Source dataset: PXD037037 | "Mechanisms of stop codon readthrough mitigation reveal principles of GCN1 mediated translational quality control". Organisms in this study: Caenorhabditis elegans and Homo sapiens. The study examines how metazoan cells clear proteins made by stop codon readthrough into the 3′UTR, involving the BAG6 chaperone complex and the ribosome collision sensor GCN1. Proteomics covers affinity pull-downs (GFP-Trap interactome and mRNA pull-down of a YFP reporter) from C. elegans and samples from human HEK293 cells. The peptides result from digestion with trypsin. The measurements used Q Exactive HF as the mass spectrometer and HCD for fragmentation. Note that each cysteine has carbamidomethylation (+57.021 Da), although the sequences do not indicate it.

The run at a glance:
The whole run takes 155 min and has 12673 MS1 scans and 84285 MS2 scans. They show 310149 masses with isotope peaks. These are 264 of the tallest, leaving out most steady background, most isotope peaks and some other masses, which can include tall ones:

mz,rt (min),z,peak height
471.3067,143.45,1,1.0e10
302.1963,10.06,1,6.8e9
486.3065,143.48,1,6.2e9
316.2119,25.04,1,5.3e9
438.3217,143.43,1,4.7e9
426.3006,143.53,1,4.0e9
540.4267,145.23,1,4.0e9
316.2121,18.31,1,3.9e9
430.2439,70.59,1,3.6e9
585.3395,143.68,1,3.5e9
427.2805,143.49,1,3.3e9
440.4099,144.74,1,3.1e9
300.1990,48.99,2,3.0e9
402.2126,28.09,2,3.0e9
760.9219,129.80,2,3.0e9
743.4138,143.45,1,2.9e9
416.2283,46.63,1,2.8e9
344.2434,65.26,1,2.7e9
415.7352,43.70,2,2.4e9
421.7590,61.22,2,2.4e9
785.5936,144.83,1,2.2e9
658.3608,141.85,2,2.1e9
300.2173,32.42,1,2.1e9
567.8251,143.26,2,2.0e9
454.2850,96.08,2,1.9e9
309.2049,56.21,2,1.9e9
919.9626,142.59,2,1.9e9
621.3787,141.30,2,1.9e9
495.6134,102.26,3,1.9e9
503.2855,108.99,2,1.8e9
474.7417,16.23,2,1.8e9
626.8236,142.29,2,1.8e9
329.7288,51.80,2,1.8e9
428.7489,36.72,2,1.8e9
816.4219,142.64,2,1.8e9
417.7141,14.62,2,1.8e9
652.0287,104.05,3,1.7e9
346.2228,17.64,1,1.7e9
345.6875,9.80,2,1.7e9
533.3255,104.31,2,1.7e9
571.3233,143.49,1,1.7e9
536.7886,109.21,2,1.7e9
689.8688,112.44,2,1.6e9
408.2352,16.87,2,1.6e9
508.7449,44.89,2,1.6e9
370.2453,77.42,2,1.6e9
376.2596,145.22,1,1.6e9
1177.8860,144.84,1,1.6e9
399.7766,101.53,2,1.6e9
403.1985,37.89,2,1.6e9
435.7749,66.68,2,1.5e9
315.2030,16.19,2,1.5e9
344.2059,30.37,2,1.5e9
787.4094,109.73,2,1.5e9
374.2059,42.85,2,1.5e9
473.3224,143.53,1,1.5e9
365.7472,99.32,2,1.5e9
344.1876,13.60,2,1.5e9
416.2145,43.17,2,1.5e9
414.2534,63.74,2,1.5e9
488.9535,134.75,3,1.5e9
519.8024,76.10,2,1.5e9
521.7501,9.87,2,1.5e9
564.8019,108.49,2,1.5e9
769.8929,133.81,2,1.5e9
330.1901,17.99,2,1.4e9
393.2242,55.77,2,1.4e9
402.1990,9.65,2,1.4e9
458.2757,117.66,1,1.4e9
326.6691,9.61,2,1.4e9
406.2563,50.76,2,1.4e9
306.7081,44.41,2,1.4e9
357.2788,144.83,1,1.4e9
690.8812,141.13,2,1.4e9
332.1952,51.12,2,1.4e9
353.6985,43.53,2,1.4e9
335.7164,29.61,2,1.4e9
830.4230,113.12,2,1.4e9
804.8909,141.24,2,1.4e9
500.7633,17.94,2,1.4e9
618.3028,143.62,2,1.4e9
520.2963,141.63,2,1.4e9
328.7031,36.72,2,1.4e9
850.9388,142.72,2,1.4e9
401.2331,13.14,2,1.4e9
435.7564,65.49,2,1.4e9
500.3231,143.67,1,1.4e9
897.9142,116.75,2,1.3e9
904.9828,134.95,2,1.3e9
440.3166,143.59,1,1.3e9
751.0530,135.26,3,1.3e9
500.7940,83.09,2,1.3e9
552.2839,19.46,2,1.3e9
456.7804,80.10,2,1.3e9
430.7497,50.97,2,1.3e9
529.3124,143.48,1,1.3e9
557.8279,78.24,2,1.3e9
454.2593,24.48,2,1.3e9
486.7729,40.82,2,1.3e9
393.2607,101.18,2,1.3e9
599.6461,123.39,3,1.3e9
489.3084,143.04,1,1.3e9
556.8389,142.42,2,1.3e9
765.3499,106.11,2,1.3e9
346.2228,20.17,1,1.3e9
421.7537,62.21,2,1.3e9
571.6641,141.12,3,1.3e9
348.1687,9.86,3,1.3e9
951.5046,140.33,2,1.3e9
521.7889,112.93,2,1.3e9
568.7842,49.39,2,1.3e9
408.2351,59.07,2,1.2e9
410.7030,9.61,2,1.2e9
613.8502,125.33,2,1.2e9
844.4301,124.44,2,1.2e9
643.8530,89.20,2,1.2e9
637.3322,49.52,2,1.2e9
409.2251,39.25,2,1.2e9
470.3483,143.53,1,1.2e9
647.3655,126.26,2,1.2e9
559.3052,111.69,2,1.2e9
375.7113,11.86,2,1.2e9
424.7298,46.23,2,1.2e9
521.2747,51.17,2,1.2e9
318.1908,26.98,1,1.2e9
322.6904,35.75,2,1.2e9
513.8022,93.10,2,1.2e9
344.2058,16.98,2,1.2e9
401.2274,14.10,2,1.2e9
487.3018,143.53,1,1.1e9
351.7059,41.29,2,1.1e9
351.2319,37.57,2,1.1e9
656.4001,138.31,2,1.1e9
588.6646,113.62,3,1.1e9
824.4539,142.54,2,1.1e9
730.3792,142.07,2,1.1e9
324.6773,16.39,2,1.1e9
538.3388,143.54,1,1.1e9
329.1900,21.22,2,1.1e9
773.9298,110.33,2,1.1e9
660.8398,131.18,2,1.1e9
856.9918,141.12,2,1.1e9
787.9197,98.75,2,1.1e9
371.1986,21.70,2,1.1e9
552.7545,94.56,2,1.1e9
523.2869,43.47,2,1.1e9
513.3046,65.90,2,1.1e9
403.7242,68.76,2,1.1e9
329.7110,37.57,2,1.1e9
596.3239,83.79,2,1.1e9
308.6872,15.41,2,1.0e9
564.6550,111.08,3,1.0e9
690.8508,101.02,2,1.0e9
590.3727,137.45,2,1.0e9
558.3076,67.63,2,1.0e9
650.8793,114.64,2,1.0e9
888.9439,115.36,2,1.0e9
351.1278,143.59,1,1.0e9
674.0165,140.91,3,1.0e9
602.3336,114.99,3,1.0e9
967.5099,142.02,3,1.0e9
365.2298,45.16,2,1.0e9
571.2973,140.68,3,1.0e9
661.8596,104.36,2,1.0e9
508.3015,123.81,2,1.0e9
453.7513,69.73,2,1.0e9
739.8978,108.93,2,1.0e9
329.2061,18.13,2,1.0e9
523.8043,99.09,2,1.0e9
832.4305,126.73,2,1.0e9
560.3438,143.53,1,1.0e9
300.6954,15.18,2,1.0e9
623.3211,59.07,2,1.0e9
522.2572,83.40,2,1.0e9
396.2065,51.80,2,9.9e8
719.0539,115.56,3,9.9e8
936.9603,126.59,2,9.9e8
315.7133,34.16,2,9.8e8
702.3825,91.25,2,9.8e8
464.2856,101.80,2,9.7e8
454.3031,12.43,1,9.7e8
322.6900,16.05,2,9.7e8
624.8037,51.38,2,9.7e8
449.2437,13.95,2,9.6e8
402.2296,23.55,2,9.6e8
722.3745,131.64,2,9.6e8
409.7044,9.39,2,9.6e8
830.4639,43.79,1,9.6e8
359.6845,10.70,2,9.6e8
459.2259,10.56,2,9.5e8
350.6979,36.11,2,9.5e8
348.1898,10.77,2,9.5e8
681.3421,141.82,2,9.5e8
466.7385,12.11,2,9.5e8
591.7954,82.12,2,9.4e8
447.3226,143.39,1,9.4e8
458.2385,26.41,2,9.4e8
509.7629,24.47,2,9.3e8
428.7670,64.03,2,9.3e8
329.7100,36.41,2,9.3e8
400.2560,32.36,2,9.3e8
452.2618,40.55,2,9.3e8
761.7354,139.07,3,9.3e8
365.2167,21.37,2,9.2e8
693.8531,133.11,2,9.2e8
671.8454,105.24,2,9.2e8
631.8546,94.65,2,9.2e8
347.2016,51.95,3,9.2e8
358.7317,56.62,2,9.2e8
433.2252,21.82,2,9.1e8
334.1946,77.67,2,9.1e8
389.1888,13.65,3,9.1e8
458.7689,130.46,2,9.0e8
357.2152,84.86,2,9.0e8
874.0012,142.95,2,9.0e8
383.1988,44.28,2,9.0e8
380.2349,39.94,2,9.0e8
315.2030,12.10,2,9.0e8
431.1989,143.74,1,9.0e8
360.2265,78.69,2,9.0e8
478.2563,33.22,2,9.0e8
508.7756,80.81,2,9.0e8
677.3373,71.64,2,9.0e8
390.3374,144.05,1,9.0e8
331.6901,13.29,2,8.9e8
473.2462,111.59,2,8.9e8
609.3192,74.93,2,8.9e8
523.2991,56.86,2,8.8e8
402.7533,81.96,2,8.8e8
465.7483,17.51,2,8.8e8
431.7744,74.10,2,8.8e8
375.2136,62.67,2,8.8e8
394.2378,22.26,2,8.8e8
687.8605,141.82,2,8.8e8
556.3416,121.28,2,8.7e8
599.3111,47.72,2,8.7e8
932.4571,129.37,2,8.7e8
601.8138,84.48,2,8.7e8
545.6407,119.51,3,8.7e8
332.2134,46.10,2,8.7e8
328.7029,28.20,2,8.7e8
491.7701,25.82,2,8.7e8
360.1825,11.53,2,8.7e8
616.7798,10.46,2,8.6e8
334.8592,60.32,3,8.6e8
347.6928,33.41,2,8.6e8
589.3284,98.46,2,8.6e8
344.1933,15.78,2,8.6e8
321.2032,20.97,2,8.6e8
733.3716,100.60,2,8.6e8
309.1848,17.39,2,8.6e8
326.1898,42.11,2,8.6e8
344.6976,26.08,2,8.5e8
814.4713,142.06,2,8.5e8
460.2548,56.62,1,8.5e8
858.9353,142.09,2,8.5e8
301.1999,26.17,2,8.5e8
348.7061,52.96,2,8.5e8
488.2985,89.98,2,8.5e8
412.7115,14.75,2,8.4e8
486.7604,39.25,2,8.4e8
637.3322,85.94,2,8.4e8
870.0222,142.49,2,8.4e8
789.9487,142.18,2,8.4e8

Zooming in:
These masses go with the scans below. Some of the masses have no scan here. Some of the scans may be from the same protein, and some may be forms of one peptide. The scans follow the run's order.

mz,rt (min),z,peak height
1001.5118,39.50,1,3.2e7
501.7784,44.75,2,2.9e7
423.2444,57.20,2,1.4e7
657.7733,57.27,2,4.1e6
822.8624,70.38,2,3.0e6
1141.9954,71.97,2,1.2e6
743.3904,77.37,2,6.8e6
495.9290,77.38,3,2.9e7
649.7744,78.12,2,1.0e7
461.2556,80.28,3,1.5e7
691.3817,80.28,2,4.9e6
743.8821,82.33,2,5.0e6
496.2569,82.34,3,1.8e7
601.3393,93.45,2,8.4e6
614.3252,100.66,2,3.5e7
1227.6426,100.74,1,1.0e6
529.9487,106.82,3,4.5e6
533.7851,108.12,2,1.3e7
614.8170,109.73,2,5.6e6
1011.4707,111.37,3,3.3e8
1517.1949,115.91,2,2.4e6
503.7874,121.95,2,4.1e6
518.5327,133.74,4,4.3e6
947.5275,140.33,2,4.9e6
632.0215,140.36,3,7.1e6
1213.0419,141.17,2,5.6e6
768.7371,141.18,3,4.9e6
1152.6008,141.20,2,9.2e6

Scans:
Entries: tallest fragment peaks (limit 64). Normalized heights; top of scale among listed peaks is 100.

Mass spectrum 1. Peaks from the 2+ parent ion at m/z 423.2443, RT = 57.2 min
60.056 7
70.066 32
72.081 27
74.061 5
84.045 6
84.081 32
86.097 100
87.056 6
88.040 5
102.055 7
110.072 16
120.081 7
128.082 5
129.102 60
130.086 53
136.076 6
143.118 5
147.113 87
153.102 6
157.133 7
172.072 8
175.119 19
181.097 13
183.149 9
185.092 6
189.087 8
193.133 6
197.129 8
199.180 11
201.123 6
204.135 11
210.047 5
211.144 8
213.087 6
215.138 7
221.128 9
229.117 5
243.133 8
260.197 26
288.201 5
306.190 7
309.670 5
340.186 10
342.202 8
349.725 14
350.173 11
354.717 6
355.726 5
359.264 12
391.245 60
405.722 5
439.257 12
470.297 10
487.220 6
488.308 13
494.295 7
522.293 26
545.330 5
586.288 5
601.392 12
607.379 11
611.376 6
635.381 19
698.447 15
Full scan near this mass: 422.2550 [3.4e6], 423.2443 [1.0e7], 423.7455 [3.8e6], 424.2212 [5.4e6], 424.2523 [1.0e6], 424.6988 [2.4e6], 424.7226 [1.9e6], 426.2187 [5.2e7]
Ranking:
1. M(ox)PIEVLK	99%
From: Uncharacterized protein Y92H12BR.3 (Y92H12BR.3, Q9BPN8)
Annotation: Imm-L/I = 86.097 | y1 = 147.113 | p-CH4SO 2+ = 391.245 | y1-H2O = 129.102 | y1-NH3 = 130.086 | Imm-P = 70.066 | Imm-K-NH3 = 84.081 | Imm-V = 72.081 | b5-CH4SO = 522.293 | y2 = 260.197 | y6 = 698.447 | y6 2+ = 349.725 | y4 = 488.308 | b2-CH4SO = 181.097 | internal PIEV = 439.257 | y3 = 359.264 | y5 = 601.392 | internal PIE = 340.186 | y4-H2O = 470.297 | internal PI-CO = 183.149 | internal IEV = 342.202 | internal PI = 211.144 | internal IE = 243.133 | internal IE-CO = 215.138 | Imm-E = 102.055 | Imm-E-H2O = 84.045 | internal EV-CO = 201.123 | b4 = 487.220 | internal EV = 229.117 | b5 = 586.288

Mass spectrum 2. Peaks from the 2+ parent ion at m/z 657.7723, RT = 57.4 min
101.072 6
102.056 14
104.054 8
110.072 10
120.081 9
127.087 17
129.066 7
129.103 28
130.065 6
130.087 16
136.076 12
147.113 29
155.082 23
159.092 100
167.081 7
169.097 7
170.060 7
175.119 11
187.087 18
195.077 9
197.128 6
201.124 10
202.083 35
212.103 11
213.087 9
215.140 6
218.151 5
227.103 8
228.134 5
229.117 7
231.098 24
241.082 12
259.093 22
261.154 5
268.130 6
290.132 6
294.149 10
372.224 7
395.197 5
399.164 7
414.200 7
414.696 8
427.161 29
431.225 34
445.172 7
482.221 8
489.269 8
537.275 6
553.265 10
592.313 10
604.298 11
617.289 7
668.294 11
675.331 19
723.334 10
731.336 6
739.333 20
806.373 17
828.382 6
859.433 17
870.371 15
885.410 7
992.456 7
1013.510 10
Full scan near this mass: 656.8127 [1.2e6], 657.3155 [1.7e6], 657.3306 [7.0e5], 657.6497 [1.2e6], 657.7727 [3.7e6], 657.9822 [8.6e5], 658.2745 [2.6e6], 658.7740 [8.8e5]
Ranking:
1. EEWMADASTM(ox)K	99%
From: Uncharacterized protein Y92H12BR.3 (Y92H12BR.3, Q9BPN8)
Annotation: Imm-W = 159.092 | y1 = 147.113 | b3-H2O = 427.161 | y1-H2O = 129.103 | a2 = 231.098 | b2 = 259.093 | y7 = 739.333 | y7-CH4SO = 675.331 | y8-CH4SO = 806.373 | y1-NH3 = 130.087 | y8 = 870.371 | a1 = 102.056 | b2-H2O = 241.082 | y6-CH4SO = 604.298 | y6 = 668.294 | y2 = 294.149 | y5 = 553.265 | y5-CH4SO = 489.269 | Imm-M = 104.054 | b3 = 445.172 | y9-CH4SO = 992.456 | y5-H2O 2+ = 268.130 | y3 = 395.197

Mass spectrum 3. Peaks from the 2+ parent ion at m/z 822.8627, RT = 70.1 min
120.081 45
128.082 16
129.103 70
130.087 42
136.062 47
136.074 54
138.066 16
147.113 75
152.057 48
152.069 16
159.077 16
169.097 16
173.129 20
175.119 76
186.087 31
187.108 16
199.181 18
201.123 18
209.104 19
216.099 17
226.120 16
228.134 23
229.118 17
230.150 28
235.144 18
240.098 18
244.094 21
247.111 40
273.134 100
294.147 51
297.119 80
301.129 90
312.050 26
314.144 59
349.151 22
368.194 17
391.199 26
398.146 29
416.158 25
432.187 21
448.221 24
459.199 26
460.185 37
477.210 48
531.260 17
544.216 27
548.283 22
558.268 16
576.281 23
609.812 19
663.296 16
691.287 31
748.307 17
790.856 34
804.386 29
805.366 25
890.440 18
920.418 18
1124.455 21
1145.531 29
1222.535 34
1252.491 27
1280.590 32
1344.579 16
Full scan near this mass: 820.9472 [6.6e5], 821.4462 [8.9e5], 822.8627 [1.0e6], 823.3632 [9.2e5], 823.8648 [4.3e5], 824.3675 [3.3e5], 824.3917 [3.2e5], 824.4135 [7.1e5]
Ranking:
1. HYDQFGFNDQVM(ox)K	99%
From: Piwi domain-containing protein (csr-1, H2KZD5)
Annotation: a2 = 273.134 | b2 = 301.129 | y1 = 147.113 | y1-H2O = 129.103 | Imm-Y = 136.074 | y2 = 294.147 | Imm-F = 120.081 | y1-NH3 = 130.087 | p-CH4SO 2+ = 790.856 | y11-CH4SO = 1280.590 | b5 = 691.287 | b3-H2O = 398.146 | y2-CH4SO = 230.150 | b4 = 544.216 | b10 = 1252.491 | b3 = 416.158 | b9 = 1124.455 | y8-CH4SO = 890.440 | b6 = 748.307 | y11 = 1344.579

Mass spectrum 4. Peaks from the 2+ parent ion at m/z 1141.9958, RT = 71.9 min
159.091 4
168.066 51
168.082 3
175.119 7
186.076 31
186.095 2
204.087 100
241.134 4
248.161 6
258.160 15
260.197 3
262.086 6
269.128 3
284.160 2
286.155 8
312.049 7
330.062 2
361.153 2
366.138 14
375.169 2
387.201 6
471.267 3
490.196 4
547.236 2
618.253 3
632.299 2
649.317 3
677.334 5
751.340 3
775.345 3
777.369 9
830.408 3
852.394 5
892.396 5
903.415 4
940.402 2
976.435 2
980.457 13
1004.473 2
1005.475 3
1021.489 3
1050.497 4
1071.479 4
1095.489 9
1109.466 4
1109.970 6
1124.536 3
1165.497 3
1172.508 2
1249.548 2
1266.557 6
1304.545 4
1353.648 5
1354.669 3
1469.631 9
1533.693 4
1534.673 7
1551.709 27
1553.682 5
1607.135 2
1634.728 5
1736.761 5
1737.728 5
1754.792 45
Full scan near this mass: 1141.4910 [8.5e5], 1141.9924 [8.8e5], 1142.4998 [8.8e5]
Ranking:
1. WVTCIDGATAN(HexNAc2Hex2)DTK with an M+1 precursor	90%
From: Uncharacterized protein Y92H12BR.3 (Y92H12BR.3, Q9BPN8)
Annotation: ox HexNAc = 204.087 | ox HexNAc-2H2O = 168.066 | Y1 = 1754.792 | ox HexNAc-H2O = 186.076 | Y0 = 1551.709 | a2 = 258.160 | ox HexHexNAc = 366.138 | y8 = 777.369 | b2 = 286.155 | y12 = 1266.557 | y2 = 248.161 | internal TC = 262.086 | b3 = 387.201 | y9 = 892.396 | internal TCID = 490.196 | Imm-W = 159.091 | b12 = 1304.545 | b8 = 903.415 | y6 = 649.317 | y10 = 1005.475 | b6 = 775.345 | y11 = 1165.497 | y6-NH3 = 632.299 | b4 = 547.236 | b11-NH3 = 1172.508 | y12-NH3 = 1249.548 | internal TCI = 375.169 | internal VTC = 361.153

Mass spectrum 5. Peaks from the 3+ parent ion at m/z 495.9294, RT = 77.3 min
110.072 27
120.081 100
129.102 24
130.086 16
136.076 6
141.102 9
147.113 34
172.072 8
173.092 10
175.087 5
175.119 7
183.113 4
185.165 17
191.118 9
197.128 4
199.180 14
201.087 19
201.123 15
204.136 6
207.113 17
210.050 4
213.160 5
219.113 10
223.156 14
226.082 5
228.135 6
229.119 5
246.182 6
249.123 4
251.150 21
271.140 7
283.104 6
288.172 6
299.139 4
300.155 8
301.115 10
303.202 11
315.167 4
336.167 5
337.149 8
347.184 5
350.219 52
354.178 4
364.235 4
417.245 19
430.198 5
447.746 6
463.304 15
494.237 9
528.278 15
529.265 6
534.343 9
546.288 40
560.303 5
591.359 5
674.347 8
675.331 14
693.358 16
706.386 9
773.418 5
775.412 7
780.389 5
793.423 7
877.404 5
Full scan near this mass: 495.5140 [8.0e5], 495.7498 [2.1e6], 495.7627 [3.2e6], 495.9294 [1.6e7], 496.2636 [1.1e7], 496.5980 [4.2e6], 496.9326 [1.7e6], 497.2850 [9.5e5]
Ranking:
1. VIHIAGDSFENGVK	99%
From: Uncharacterized protein Y92H12BR.3 (Y92H12BR.3, Q9BPN8)
Annotation: Imm-F = 120.081 | b3 = 350.219 | y5 = 546.288 | y1 = 147.113 | Imm-H = 110.072 | y1-H2O = 129.102 | internal IH = 251.150 | y4 = 417.245 | a2 = 185.165 | y1-NH3 = 130.086 | y6 = 693.358 | y5-H2O = 528.278 | b4 = 463.304 | internal IH-CO = 223.156 | y3 = 303.202 | internal ENG = 301.115 | b5 = 534.343 | b7 = 706.386 | internal NG = 172.072 | b8-H2O = 775.412 | b8 = 793.423 | internal NGV = 271.140 | internal ENG-H2O = 283.104 | y2 = 246.182 | y5-NH3 = 529.265 | b6 = 591.359 | y6 2+ = 347.184 | y7 = 780.389 | b2 = 213.160 | y8-H2O = 877.404 | internal IHI = 364.235

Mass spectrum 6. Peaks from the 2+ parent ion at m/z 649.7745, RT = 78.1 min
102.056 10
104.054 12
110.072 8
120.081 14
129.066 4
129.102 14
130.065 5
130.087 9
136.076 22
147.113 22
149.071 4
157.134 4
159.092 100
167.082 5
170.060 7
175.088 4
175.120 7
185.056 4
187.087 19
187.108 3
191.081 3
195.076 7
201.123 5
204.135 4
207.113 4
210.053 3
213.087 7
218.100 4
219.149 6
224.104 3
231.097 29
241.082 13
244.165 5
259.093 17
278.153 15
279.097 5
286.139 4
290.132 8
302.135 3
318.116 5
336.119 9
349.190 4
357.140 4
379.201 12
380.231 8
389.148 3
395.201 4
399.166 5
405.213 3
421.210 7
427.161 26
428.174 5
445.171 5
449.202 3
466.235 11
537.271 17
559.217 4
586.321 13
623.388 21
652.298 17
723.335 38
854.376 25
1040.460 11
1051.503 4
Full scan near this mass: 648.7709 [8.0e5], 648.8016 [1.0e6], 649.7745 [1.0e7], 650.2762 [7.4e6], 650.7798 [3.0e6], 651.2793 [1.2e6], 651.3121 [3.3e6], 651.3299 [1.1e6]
Compared with scan 2, this peptide measures about 16.00 Da lighter. Shared peaks include scan 2's b2, b3 and y1. Shifted by that mass: scan 2's y2 to 278.153, y3 to 379.201, y5 to 537.271, y6 to 652.298, y7 to 723.335.
Ranking:
1. EEWMADASTMK	99%
From: Uncharacterized protein Y92H12BR.3 (Y92H12BR.3, Q9BPN8)
Annotation: Imm-W = 159.092 | y7 = 723.335 | a2 = 231.097 | b3-H2O = 427.161 | y8 = 854.376 | y1 = 147.113 | y5 = 537.271 | y6 = 652.298 | b2 = 259.093 | y2 = 278.153 | y1-H2O = 129.102 | b2-H2O = 241.082 | y3 = 379.201 | Imm-M = 104.054 | y4 = 466.235 | y9 = 1040.460 | a1 = 102.056 | y1-NH3 = 130.087 | b3 = 445.171 | internal MADA = 389.148

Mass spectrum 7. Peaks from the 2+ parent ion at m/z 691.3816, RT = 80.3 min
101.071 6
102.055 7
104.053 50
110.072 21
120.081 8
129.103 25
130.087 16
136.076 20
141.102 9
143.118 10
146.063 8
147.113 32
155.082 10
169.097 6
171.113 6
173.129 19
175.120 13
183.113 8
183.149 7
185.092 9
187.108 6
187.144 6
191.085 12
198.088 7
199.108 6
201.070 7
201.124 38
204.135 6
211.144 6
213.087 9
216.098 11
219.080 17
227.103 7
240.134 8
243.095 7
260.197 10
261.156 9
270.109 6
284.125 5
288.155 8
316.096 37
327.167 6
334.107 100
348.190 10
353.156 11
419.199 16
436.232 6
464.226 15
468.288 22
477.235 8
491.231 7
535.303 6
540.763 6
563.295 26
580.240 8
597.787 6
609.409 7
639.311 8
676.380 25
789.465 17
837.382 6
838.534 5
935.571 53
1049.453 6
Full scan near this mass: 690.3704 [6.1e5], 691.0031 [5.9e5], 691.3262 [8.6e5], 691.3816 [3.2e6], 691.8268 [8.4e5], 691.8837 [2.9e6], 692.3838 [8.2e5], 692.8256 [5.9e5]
Ranking:
1. MSDIPTQHVLLK	99%
From: Piwi domain-containing protein (csr-1, H2KZD5)
Annotation: b3 = 334.107 | y8 = 935.571 | Imm-M = 104.053 | b3-H2O = 316.096 | y1 = 147.113 | internal PTQHV = 563.295 | y1-H2O = 129.103 | internal PTQHVL = 676.380 | y8 2+ = 468.288 | Imm-H = 110.072 | b2 = 219.080 | y1-NH3 = 130.087 | internal PTQH = 464.226 | a2 = 191.085 | y2 = 260.197 | internal IP-CO = 183.149 | b2-H2O = 201.070 | y5 = 609.409 | internal PT = 199.108 | internal PTQ = 327.167 | Imm-Q = 101.071 | internal PT-CO = 171.113 | internal IP = 211.144

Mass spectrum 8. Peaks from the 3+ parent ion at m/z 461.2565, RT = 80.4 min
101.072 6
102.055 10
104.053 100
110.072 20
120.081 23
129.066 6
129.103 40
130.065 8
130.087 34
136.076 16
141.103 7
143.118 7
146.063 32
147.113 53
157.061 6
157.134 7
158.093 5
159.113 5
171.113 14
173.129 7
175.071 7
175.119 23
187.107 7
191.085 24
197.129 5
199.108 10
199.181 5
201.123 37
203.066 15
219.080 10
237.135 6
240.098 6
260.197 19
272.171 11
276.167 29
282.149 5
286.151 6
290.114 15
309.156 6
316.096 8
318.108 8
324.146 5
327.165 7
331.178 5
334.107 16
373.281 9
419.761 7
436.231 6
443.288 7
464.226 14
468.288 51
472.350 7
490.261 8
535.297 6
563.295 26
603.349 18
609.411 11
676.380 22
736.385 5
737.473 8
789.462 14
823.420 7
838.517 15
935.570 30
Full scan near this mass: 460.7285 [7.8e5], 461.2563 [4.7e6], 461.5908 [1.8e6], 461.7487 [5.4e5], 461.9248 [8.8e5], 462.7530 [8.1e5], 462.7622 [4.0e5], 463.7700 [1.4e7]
The same neutral mass as scan 7, in a different charge state and at about the same time. The peaks in common include that scan's b2, b3, y1, y2, y5, y8 and y8 2+.
Ranking:
1. MSDIPTQHVLLK	99%
From: Piwi domain-containing protein (csr-1, H2KZD5)
Annotation: Imm-M = 104.053 | y1 = 147.113 | y8 2+ = 468.288 | y1-H2O = 129.103 | y1-NH3 = 130.087 | y8 = 935.570 | internal PTQHV = 563.295 | a2 = 191.085 | internal PTQHVL = 676.380 | Imm-H = 110.072 | y2 = 260.197 | b3 = 334.107 | internal SD = 203.066 | y7 = 838.517 | internal PT-CO = 171.113 | internal PTQH = 464.226 | y5 = 609.411 | internal PT = 199.108 | b2 = 219.080 | y3 = 373.281 | y6 = 737.473 | b3-H2O = 316.096 | y7 2+ = 419.761 | internal PTQ = 327.165 | y4 = 472.350 | internal SD-CO = 175.071 | internal HV = 237.135 | Imm-Q = 101.072 | internal PTQ-H2O = 309.156

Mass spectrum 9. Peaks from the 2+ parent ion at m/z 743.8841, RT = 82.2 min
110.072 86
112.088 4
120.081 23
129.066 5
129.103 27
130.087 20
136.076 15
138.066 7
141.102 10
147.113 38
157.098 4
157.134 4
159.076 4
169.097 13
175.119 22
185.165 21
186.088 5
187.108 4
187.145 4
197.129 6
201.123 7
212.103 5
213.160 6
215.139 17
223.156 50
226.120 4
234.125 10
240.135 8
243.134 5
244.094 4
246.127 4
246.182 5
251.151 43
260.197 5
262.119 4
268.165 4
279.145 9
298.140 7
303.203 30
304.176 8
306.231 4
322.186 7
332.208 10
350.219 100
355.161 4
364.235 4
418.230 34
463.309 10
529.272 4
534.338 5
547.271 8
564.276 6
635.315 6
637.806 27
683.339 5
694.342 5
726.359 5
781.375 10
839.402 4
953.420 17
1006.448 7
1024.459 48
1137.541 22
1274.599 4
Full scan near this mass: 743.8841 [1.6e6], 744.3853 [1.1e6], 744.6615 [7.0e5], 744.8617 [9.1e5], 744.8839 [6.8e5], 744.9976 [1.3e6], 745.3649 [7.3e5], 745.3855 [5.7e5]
Compared with scan 5, this peptide measures about 0.99 Da heavier. Recurring here: that scan's b2, b3, b4, b5, y1, y2 and y3. Shifted by that mass: that scan's y4 to 418.230, y5 to 547.271, y6 to 694.342, y7 to 781.375.
Ranking:
1. VIHIAGDSFEN(deam)GVK	99%
From: Uncharacterized protein Y92H12BR.3 (Y92H12BR.3, Q9BPN8)
Annotation: b3 = 350.219 | Imm-H = 110.072 | internal IH-CO = 223.156 | y10 = 1024.459 | internal IH = 251.151 | y1 = 147.113 | y4 = 418.230 | y3 = 303.203 | y12 2+ = 637.806 | y1-H2O = 129.103 | Imm-F = 120.081 | y11 = 1137.541 | a2 = 185.165 | y1-NH3 = 130.087 | y9 = 953.420 | b3-H2O = 332.208 | y7 = 781.375 | b4 = 463.309 | y5 = 547.271 | y10-H2O = 1006.448 | internal HIA = 322.186 | b2 = 213.160 | y2 = 246.182 | y6 = 694.342 | b5 = 534.338 | internal AG = 129.066 | internal IHI = 364.235 | internal AGD = 244.094 | y12 = 1274.599 | internal GV = 157.098

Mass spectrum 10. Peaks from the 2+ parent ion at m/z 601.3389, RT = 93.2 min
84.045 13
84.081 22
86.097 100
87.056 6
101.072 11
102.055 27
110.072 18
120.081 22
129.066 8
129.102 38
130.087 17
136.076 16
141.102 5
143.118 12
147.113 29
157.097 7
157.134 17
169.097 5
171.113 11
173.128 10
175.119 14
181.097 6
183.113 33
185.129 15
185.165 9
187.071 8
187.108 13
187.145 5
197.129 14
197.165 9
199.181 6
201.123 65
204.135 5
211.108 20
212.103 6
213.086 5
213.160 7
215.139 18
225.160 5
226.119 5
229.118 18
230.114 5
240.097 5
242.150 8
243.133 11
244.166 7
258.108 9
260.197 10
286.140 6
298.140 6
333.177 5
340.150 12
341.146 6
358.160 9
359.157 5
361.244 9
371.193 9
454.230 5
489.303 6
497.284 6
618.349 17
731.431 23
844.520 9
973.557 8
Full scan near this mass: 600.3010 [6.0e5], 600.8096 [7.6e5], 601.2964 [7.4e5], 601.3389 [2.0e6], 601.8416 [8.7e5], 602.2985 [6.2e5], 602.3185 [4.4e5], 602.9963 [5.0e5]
Ranking:
1. EVEIIEQTIK	99%
From: Piwi domain-containing protein (csr-1, H2KZD5)
Annotation: Imm-L/I = 86.097 | a2 = 201.123 | y1-H2O = 129.102 | y1 = 147.113 | a1 = 102.055 | y6 = 731.431 | Imm-K-NH3 = 84.081 | b2-H2O = 211.108 | internal TI = 215.139 | b2 = 229.118 | y1-NH3 = 130.087 | y5 = 618.349 | internal TI-H2O = 197.129 | Imm-E-H2O = 84.045 | b3-H2O = 340.150 | internal EI = 243.133 | Imm-Q = 101.072 | y2 = 260.197 | internal EQ = 258.108 | y3 = 361.244 | internal IEQ = 371.193 | y7 = 844.520 | b3 = 358.160 | y8 = 973.557 | internal EQT-H2O = 341.146 | internal QT-H2O = 212.103 | y4 = 489.303 | internal TI-CO = 187.145 | internal EQ-H2O = 240.097 | internal QT = 230.114 | internal EQT = 359.157

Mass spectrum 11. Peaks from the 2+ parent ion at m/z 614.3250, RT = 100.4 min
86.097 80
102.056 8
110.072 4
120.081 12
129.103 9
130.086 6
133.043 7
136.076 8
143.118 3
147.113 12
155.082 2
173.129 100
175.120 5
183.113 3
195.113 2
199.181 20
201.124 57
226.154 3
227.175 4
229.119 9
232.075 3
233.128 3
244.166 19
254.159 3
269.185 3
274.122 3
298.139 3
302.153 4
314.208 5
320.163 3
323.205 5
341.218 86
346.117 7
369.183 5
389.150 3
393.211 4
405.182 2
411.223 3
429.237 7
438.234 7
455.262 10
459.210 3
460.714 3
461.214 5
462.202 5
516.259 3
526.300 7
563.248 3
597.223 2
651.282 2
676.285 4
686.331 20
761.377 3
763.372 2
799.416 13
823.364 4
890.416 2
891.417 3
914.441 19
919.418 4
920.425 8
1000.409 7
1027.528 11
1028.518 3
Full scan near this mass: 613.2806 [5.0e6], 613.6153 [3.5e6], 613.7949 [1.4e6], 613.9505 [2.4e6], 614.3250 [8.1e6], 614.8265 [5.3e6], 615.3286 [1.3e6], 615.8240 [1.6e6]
Ranking:
1. SLLDICANPPK	99%
From: Uncharacterized protein Y92H12BR.3 (Y92H12BR.3, Q9BPN8)
Annotation: a2 = 173.129 | y3 = 341.218 | Imm-L/I = 86.097 | b2 = 201.124 | internal LL-CO = 199.181 | y6 = 686.331 | y2 = 244.166 | y8 = 914.441 | y7 = 799.416 | y1 = 147.113 | y9 = 1027.528 | y4 = 455.262 | internal LD = 229.119 | y1-H2O = 129.103 | y4-NH3 = 438.234 | internal CAN = 346.117 | Imm-C(cam) = 133.043 | y5 = 526.300 | b4 = 429.237 | y1-NH3 = 130.086 | b3 = 314.208 | internal LL = 227.175 | internal IC = 274.122 | internal DIC = 389.150 | b4-H2O = 411.223 | internal CA = 232.075 | b2-H2O = 183.113 | y2-H2O = 226.154 | internal PP = 195.113

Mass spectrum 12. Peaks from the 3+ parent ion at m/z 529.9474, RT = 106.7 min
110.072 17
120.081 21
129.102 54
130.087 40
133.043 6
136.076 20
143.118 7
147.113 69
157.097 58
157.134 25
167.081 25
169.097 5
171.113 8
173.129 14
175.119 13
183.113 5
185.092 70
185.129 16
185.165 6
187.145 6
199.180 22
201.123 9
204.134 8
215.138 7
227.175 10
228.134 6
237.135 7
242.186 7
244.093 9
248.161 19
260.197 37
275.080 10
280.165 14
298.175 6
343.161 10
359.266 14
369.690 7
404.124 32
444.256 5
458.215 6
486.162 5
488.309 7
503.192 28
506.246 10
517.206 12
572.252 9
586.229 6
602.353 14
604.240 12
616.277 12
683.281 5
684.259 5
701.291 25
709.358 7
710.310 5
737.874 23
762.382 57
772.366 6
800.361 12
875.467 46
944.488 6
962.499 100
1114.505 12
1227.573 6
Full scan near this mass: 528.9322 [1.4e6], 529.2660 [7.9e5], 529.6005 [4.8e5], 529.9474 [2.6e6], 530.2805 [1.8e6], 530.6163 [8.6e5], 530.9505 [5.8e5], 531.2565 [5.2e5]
Ranking:
1. LGDEIDRIEGEITK	90%
From: Proton-coupled zinc antiporter SLC30A9, mitochondrial (slc-30a9, Q3V5J4)
Annotation: y1 = 147.113 | y1-H2O = 129.102 | y1-NH3 = 130.087 | y13 2+ = 737.874 | y2 = 248.161 | b2 = 171.113 | y12 2+ = 709.358 | a2 = 143.118 | y4-NH3 2+ = 237.135

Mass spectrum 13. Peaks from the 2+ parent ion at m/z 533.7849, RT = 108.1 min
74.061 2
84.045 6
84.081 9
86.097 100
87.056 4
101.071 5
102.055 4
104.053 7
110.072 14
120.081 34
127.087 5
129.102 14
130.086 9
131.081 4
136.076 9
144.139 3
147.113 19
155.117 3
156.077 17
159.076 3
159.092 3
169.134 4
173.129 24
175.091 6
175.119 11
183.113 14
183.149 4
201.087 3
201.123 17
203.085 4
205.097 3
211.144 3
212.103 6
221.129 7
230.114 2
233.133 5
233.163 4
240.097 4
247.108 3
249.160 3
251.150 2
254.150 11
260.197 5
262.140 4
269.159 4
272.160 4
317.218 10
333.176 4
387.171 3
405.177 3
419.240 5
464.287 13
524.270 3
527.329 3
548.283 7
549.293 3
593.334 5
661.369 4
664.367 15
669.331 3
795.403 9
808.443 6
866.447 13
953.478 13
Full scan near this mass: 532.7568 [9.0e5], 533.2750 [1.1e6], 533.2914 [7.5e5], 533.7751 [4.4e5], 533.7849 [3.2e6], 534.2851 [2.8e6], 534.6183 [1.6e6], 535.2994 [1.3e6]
Ranking:
1. LSAMAEFGLK	99%
From: Proton-coupled zinc antiporter SLC30A9, mitochondrial (slc-30a9, Q3V5J4)
Annotation: Imm-L/I = 86.097 | Imm-F = 120.081 | a2 = 173.129 | y1 = 147.113 | b2 = 201.123 | y6 = 664.367 | b2-H2O = 183.113 | y1-H2O = 129.102 | y9 = 953.478 | y4 = 464.287 | y8 = 866.447 | b3-H2O = 254.150 | y3 = 317.218 | y1-NH3 = 130.086 | y7 = 795.403 | Imm-K-NH3 = 84.081 | Imm-M = 104.053 | Imm-E-H2O = 84.045 | internal AM-CO = 175.091 | y2 = 260.197 | y5 = 593.334 | internal SA-CO = 131.081 | b3 = 272.160 | internal AM = 203.085 | Imm-E = 102.055 | internal AEFG = 405.177 | internal SA = 159.076 | internal AE = 201.087 | internal FG = 205.097

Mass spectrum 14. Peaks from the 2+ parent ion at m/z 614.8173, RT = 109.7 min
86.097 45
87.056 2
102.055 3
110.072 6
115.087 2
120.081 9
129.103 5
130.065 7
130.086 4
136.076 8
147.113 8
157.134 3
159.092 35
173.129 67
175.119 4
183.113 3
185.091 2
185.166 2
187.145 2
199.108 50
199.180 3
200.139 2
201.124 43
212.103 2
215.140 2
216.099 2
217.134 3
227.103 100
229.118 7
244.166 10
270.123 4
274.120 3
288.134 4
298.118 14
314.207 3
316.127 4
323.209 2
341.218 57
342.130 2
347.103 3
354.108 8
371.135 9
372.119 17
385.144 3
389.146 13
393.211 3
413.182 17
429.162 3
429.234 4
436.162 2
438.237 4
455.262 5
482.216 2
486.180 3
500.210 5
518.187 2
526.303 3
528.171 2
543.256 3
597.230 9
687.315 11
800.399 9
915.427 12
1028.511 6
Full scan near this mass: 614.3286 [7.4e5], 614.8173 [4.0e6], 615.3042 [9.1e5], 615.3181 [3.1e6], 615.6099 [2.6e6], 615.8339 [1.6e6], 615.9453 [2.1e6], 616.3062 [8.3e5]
Ranking:
1. SLLDICAN(deam)PPK	35%
2. something else	65%
From: Uncharacterized protein Y92H12BR.3 (Y92H12BR.3, Q9BPN8), if the peptide is right
Annotation: a2 = 173.129 | y3 = 341.218 | Imm-L/I = 86.097 | b2 = 201.124 | internal DIC = 389.146 | y8 = 915.427 | y6 = 687.315 | y2 = 244.166 | y7 = 800.399 | y1 = 147.113 | internal LD = 229.118 | y9 = 1028.511 | y1-H2O = 129.103 | b4 = 429.234 | y4-H2O = 438.237 | y1-NH3 = 130.086 | b2-H2O = 183.113 | internal CAN(deam) = 347.103 | b3 = 314.207 | y3-H2O = 323.209

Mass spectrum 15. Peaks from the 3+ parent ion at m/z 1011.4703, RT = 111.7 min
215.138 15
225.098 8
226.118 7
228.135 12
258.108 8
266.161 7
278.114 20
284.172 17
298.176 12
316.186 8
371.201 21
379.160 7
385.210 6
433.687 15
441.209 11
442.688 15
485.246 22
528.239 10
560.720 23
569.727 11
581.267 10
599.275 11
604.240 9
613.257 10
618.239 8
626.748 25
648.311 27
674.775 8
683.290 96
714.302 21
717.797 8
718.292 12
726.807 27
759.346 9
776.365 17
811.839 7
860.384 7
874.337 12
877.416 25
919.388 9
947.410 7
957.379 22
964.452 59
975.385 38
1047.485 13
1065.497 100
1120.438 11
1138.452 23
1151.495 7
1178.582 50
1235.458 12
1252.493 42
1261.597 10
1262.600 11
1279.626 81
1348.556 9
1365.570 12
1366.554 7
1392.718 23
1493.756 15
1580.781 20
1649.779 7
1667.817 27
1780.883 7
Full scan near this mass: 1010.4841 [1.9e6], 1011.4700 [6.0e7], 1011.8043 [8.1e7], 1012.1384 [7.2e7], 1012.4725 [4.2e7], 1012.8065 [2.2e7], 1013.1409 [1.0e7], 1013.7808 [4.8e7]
Ranking:
1. PTQNSADCTYNLSSTLTLTSTQYNSHK	45%
2. TPQNSADCTYNLSSTLTLTSTQYNSHK	30%
3. something else	25%
Two adjacent residues could be the other way round.
Annotation (best match): y9 = 1065.497 | y11 = 1279.626 | y8 = 964.452 | y10 = 1178.582 | b11 = 1252.493 | b9 = 975.385 | y5 = 648.311 | y15 = 1667.817 | y7 = 877.416 | y12 = 1392.718 | b10 = 1138.452 | b9-H2O = 957.379 | y4 = 485.246 | b7 = 714.302 | y3 = 371.201 | internal YN = 278.114 | y14 = 1580.781 | y6 = 776.365 | y2 = 284.172 | y13 = 1493.756 | internal TL = 215.138 | y9-H2O = 1047.485 | b8 = 874.337 | internal TLT-H2O = 298.176 | internal NL = 228.135 | b12 = 1365.570 | b11-NH3 = 1235.458 | y11-NH3 = 1262.600 | b6 = 599.275 | b4 = 441.209 | b10-H2O = 1120.438 | b6-H2O = 581.267 | b5 = 528.239 | y11-H2O = 1261.597 | y6-NH3 = 759.346 | b12-NH3 = 1348.556 | internal SH = 225.098 | internal TLT = 316.186 | y2-H2O = 266.161 | internal TYN = 379.160 | y7-NH3 = 860.384 | y8-NH3 = 947.410 | y16 = 1780.883

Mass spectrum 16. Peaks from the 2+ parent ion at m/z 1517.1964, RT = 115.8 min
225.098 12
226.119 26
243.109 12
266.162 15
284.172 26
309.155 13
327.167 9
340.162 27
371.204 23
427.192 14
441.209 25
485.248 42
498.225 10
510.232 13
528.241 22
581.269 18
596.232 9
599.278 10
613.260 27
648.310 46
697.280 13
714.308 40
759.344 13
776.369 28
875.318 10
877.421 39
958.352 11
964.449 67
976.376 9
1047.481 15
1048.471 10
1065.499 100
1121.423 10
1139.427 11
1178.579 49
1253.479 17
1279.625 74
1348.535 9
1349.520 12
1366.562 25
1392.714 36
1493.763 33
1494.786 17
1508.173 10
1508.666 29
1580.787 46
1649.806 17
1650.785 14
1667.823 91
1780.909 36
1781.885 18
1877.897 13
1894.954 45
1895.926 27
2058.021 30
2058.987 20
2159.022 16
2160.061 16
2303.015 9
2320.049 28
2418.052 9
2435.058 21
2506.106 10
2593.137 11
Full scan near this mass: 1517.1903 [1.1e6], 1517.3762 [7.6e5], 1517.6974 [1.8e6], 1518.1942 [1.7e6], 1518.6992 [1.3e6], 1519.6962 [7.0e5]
Ranking: unassigned

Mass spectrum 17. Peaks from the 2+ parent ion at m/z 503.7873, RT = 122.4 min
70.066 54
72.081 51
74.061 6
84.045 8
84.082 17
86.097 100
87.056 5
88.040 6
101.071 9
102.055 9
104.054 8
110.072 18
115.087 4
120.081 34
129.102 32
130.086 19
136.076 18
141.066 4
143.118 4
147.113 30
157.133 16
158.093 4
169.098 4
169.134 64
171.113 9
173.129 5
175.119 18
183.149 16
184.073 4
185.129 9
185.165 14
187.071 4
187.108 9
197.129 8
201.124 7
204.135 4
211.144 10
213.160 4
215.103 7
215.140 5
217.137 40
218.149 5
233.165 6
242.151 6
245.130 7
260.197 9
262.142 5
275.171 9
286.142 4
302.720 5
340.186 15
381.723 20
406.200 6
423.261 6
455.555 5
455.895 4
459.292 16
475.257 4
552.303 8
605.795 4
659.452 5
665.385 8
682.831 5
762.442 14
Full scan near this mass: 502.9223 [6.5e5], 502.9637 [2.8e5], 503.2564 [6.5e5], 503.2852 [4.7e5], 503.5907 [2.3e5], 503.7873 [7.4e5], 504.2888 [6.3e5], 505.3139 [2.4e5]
Ranking:
1. LMPLEYLK	99%
From: Piwi domain-containing protein (csr-1, H2KZD5)
Annotation: Imm-L/I = 86.097 | Imm-P = 70.066 | a2 = 217.137 | y1-H2O = 129.102 | y1 = 147.113 | y6 2+ = 381.723 | y1-NH3 = 130.086 | Imm-Y = 136.076 | Imm-K-NH3 = 84.082 | internal PLE = 340.186 | y6 = 762.442 | y2 = 260.197 | Imm-E = 102.055 | y4 = 552.303 | Imm-M = 104.054 | Imm-E-H2O = 84.045 | y5 = 665.385 | b2 = 245.130 | internal LEY = 406.200 | y3 = 423.261

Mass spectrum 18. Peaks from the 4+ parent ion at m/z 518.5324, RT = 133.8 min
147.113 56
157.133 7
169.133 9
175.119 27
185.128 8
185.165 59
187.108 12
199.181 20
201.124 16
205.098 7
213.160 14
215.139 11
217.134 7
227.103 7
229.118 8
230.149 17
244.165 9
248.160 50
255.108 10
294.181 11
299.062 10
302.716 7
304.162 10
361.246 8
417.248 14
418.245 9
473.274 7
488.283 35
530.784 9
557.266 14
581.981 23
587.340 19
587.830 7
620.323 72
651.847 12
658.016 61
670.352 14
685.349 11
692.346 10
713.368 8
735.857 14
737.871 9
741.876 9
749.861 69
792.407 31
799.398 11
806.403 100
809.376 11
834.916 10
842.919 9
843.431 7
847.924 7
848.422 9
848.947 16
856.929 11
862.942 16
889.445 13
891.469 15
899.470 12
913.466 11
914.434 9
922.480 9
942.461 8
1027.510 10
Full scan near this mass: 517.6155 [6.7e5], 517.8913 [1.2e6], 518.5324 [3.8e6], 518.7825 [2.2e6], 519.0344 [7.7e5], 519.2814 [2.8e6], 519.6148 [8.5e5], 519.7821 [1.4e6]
Against scan 12, this peptide measures about 483.28 Da heavier. The peaks in common include that scan's y1, y2 and y13 2+.
Ranking:
1. VIDRLGDEIDRIEGEITK	99%
From: Proton-coupled zinc antiporter SLC30A9, mitochondrial (slc-30a9, Q3V5J4)
Annotation: y16 3+ = 620.323 | y17 3+ = 658.016 | a2 = 185.165 | y1 = 147.113 | y2 = 248.160 | y15 3+ = 581.981 | y2-H2O = 230.149 | b2 = 213.160 | y11 2+ = 651.847 | y9 2+ = 530.784 | y13 2+ = 737.871 | y3 = 361.246 | y8 2+ = 473.274

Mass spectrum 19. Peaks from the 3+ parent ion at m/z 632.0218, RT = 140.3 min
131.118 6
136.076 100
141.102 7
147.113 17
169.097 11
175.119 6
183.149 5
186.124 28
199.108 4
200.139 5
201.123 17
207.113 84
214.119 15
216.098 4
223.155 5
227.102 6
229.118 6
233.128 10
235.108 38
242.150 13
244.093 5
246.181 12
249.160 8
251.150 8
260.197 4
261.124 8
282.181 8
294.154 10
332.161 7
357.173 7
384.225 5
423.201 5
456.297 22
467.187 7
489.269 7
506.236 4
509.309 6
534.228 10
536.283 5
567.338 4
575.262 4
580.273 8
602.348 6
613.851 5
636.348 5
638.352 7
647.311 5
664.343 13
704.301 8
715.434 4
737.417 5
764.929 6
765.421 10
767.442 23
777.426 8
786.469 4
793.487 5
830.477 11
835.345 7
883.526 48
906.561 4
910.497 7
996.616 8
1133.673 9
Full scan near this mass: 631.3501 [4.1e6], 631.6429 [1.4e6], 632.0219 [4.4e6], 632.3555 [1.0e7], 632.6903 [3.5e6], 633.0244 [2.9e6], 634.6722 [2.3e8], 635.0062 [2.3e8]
Ranking:
1. AYLQEGVHLPALLNEVK	99%
From: Proton-coupled zinc antiporter SLC30A9, mitochondrial (slc-30a9, Q3V5J4)
Annotation: Imm-Y = 136.076 | a2 = 207.113 | y8 = 883.526 | b2 = 235.108 | y1 = 147.113 | internal EV-CO = 201.123 | internal LQ = 242.150 | y2 = 246.181 | y15 2+ = 830.477 | internal PA = 169.097 | y14-NH3 2+ = 765.421 | internal GVH = 294.154 | y10 = 1133.673 | internal HL = 251.150 | y9 = 996.616 | internal LPA = 282.181 | internal PALLNE = 638.352 | y4 = 489.269 | internal PA-CO = 141.102 | internal PALLN = 509.309 | y14-H2O 2+ = 764.929 | y5 = 602.348 | internal EV = 229.118 | internal NE = 244.093 | internal EGVH = 423.201 | internal HL-CO = 223.155 | internal NE-CO = 216.098 | y6 = 715.434 | y10 2+ = 567.338 | y7 = 786.469

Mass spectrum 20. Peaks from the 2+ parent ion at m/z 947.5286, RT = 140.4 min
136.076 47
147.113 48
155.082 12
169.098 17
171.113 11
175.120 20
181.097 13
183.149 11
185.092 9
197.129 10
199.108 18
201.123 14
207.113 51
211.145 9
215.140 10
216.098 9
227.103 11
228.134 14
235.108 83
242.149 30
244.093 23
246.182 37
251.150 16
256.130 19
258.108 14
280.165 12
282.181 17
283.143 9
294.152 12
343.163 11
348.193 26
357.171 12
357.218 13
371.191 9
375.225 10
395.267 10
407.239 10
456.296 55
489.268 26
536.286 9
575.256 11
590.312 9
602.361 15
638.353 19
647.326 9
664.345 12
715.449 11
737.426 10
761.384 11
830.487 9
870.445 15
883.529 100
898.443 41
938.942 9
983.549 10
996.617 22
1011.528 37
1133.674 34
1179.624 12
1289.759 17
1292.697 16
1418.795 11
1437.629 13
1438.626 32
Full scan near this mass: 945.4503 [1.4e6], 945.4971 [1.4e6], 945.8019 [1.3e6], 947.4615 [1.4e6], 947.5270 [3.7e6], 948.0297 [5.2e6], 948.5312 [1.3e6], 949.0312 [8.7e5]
The same neutral mass as scan 19, at another charge and at about the same time. Recurring here: that scan's b2, y1, y2, y4, y8, y9 and y10.
Ranking:
1. AYLQEGVHLPALLNEVK	99%
From: Proton-coupled zinc antiporter SLC30A9, mitochondrial (slc-30a9, Q3V5J4)
Annotation: y8 = 883.529 | b2 = 235.108 | a2 = 207.113 | y1 = 147.113 | Imm-Y = 136.076 | b8 = 898.443 | y2 = 246.182 | b9 = 1011.528 | y10 = 1133.674 | internal LQ = 242.149 | y4 = 489.268 | b3 = 348.193 | internal NE = 244.093 | y9 = 996.617 | internal PALLNE = 638.353 | y12 = 1289.759 | internal LPA = 282.181 | internal PA = 169.098 | b12 = 1292.697 | internal HL = 251.150 | a8 = 870.445 | internal QE = 258.108 | internal LN = 228.134 | y3-H2O = 357.218 | b11 = 1179.624 | internal LP-CO = 183.149 | y13 = 1418.795 | b7 = 761.384 | internal NEV = 343.163 | y3 = 375.225 | internal LPAL = 395.267 | internal GVHL = 407.239 | b11 2+ = 590.312 | internal NE-CO = 216.098 | internal LP = 211.145 | internal LQE = 371.191

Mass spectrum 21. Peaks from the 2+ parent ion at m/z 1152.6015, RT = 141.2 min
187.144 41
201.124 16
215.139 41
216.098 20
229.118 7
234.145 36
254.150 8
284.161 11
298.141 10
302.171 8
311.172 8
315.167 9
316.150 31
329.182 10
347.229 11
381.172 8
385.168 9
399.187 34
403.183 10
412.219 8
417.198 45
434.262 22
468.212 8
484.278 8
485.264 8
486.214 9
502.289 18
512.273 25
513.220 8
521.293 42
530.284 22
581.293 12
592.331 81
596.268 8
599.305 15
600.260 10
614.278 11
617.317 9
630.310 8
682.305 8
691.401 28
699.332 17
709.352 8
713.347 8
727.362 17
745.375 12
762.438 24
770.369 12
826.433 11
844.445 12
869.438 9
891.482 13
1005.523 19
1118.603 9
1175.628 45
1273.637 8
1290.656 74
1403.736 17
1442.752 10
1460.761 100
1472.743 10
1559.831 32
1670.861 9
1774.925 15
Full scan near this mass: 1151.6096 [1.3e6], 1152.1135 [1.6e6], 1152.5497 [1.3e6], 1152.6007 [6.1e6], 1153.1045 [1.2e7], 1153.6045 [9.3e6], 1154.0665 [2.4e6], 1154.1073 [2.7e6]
Ranking:
1. TLSDLSQVGLN(deam)GLNEAVASSISK	99%
From: Uncharacterized protein Y92H12BR.3 (Y92H12BR.3, Q9BPN8)
Annotation: y15 = 1460.761 | y6 = 592.331 | y13 = 1290.656 | y12 = 1175.628 | b4 = 417.198 | y5 = 521.293 | a2 = 187.144 | b2 = 215.139 | y2 = 234.145 | b4-H2O = 399.187 | y16 = 1559.831 | internal LSD = 316.150 | y7 = 691.401 | b5-H2O = 512.273 | y8 = 762.438 | b5 = 530.284 | y4 = 434.262 | internal SQ = 216.098 | y10 = 1005.523 | a5 = 502.289 | y14 = 1403.736 | b7-H2O = 727.362 | internal LS = 201.124 | y18 = 1774.925 | b6-H2O = 599.305 | y9 = 891.482 | b7 = 745.375 | b8 = 844.445 | b3-H2O = 284.161 | b8-H2O = 826.433 | y3 = 347.229 | internal LSQ = 329.182 | internal SDLS = 403.183 | y15-H2O = 1442.752 | internal LSD-H2O = 298.141 | b6 = 617.317 | y17-NH3 = 1670.861 | y11 = 1118.603 | internal SQV = 315.167 | b3 = 302.171 | y13-NH3 = 1273.637 | internal LSQ-H2O = 311.172 | internal DL = 229.118

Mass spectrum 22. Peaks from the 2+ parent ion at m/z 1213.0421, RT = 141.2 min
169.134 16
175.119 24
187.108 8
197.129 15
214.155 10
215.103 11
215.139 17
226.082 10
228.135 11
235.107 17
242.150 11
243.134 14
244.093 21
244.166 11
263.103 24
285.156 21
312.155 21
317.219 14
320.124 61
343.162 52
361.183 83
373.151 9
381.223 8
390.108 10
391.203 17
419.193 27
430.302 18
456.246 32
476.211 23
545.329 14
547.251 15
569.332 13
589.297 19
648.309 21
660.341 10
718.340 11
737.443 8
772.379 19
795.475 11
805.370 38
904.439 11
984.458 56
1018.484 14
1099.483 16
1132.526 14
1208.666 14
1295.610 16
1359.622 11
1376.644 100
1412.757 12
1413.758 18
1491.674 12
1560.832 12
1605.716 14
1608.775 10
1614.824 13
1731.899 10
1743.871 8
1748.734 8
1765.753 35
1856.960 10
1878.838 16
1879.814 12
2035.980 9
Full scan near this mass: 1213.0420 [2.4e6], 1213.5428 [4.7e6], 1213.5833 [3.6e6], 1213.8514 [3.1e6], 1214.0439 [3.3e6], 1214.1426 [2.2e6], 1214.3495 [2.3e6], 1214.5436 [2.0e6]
Ranking:
1. DFGVQICNDPFNNVSEIDGER	99%
From: Piwi domain-containing protein (csr-1, H2KZD5)
Annotation: y12 = 1376.644 | y3 = 361.183 | b3 = 320.124 | y7 = 805.370 | y15 = 1765.753 | b4 = 419.193 | b2 = 263.103 | y1 = 175.119 | y4 = 476.211 | internal GVQ = 285.156 | y5 = 589.297 | a2 = 235.107 | internal EI-CO = 215.139 | y16 = 1878.838 | b5 = 547.251 | y9 = 1018.484 | internal EI = 243.134 | y14 = 1605.716 | y10 = 1132.526 | y13 = 1491.674 | y12-NH3 = 1359.622 | internal VQ = 228.135 | y6 = 718.340 | internal QI = 242.150 | y8 = 904.439 | internal QI-CO = 214.155 | b6 = 660.341 | internal CND = 390.108 | internal VS = 187.108 | y15-NH3 = 1748.734

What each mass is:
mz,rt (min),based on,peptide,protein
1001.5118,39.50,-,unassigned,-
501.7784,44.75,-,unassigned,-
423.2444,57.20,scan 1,M(ox)PIEVLK,Y92H12BR.3
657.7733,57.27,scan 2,EEWMADASTM(ox)K,Y92H12BR.3
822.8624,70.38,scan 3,HYDQFGFNDQVM(ox)K,csr-1
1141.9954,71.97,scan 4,WVTCIDGATAN(HexNAc2Hex2)DTK with an M+1 precursor,Y92H12BR.3
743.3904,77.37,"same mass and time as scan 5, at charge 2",VIHIAGDSFENGVK,Y92H12BR.3
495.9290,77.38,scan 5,VIHIAGDSFENGVK,Y92H12BR.3
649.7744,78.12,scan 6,EEWMADASTMK,Y92H12BR.3
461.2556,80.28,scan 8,MSDIPTQHVLLK,csr-1
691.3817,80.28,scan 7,MSDIPTQHVLLK,csr-1
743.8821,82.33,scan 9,VIHIAGDSFEN(deam)GVK,Y92H12BR.3
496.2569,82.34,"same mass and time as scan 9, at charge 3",VIHIAGDSFEN(deam)GVK,Y92H12BR.3
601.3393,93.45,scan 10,EVEIIEQTIK,csr-1
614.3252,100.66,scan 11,SLLDICANPPK,Y92H12BR.3
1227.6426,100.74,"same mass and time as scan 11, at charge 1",SLLDICANPPK,Y92H12BR.3
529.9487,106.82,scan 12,LGDEIDRIEGEITK,slc-30a9
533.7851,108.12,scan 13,LSAMAEFGLK,slc-30a9
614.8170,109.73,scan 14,SLLDICAN(deam)PPK (only a guess),"Y92H12BR.3, if the peptide is right"
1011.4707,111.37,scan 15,PTQNSADCTYNLSSTLTLTSTQYNSHK (only a guess),-
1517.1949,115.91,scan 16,unassigned,-
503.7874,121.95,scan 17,LMPLEYLK,csr-1
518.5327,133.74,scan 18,VIDRLGDEIDRIEGEITK,slc-30a9
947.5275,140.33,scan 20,AYLQEGVHLPALLNEVK,slc-30a9
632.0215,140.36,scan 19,AYLQEGVHLPALLNEVK,slc-30a9
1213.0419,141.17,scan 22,DFGVQICNDPFNNVSEIDGER,csr-1
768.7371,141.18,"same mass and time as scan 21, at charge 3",TLSDLSQVGLN(deam)GLNEAVASSISK,Y92H12BR.3
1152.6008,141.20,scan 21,TLSDLSQVGLN(deam)GLNEAVASSISK,Y92H12BR.3

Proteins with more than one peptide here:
- Scans 1, 2, 4, 5, 6, 9, 11 and 21: 6 peptides of Uncharacterized protein Y92H12BR.3 (Y92H12BR.3, Q9BPN8). These scans cover residues 22-32, 168-181, 292-305, 472-494, 560-566 and 572-582 of its 637 residues. Scan 14 may belong here too.
- Scans 3, 7, 8, 10, 17 and 22: 5 peptides of Piwi domain-containing protein (csr-1, H2KZD5). These scans cover residues 488-495, 529-562, 696-707 and 857-866 of its 1030 residues.
- Scans 12, 13, 18, 19 and 20: 4 peptides of Proton-coupled zinc antiporter SLC30A9, mitochondrial (slc-30a9, Q3V5J4). These scans cover residues 71-80, 430-446 and 465-482 of its 495 residues.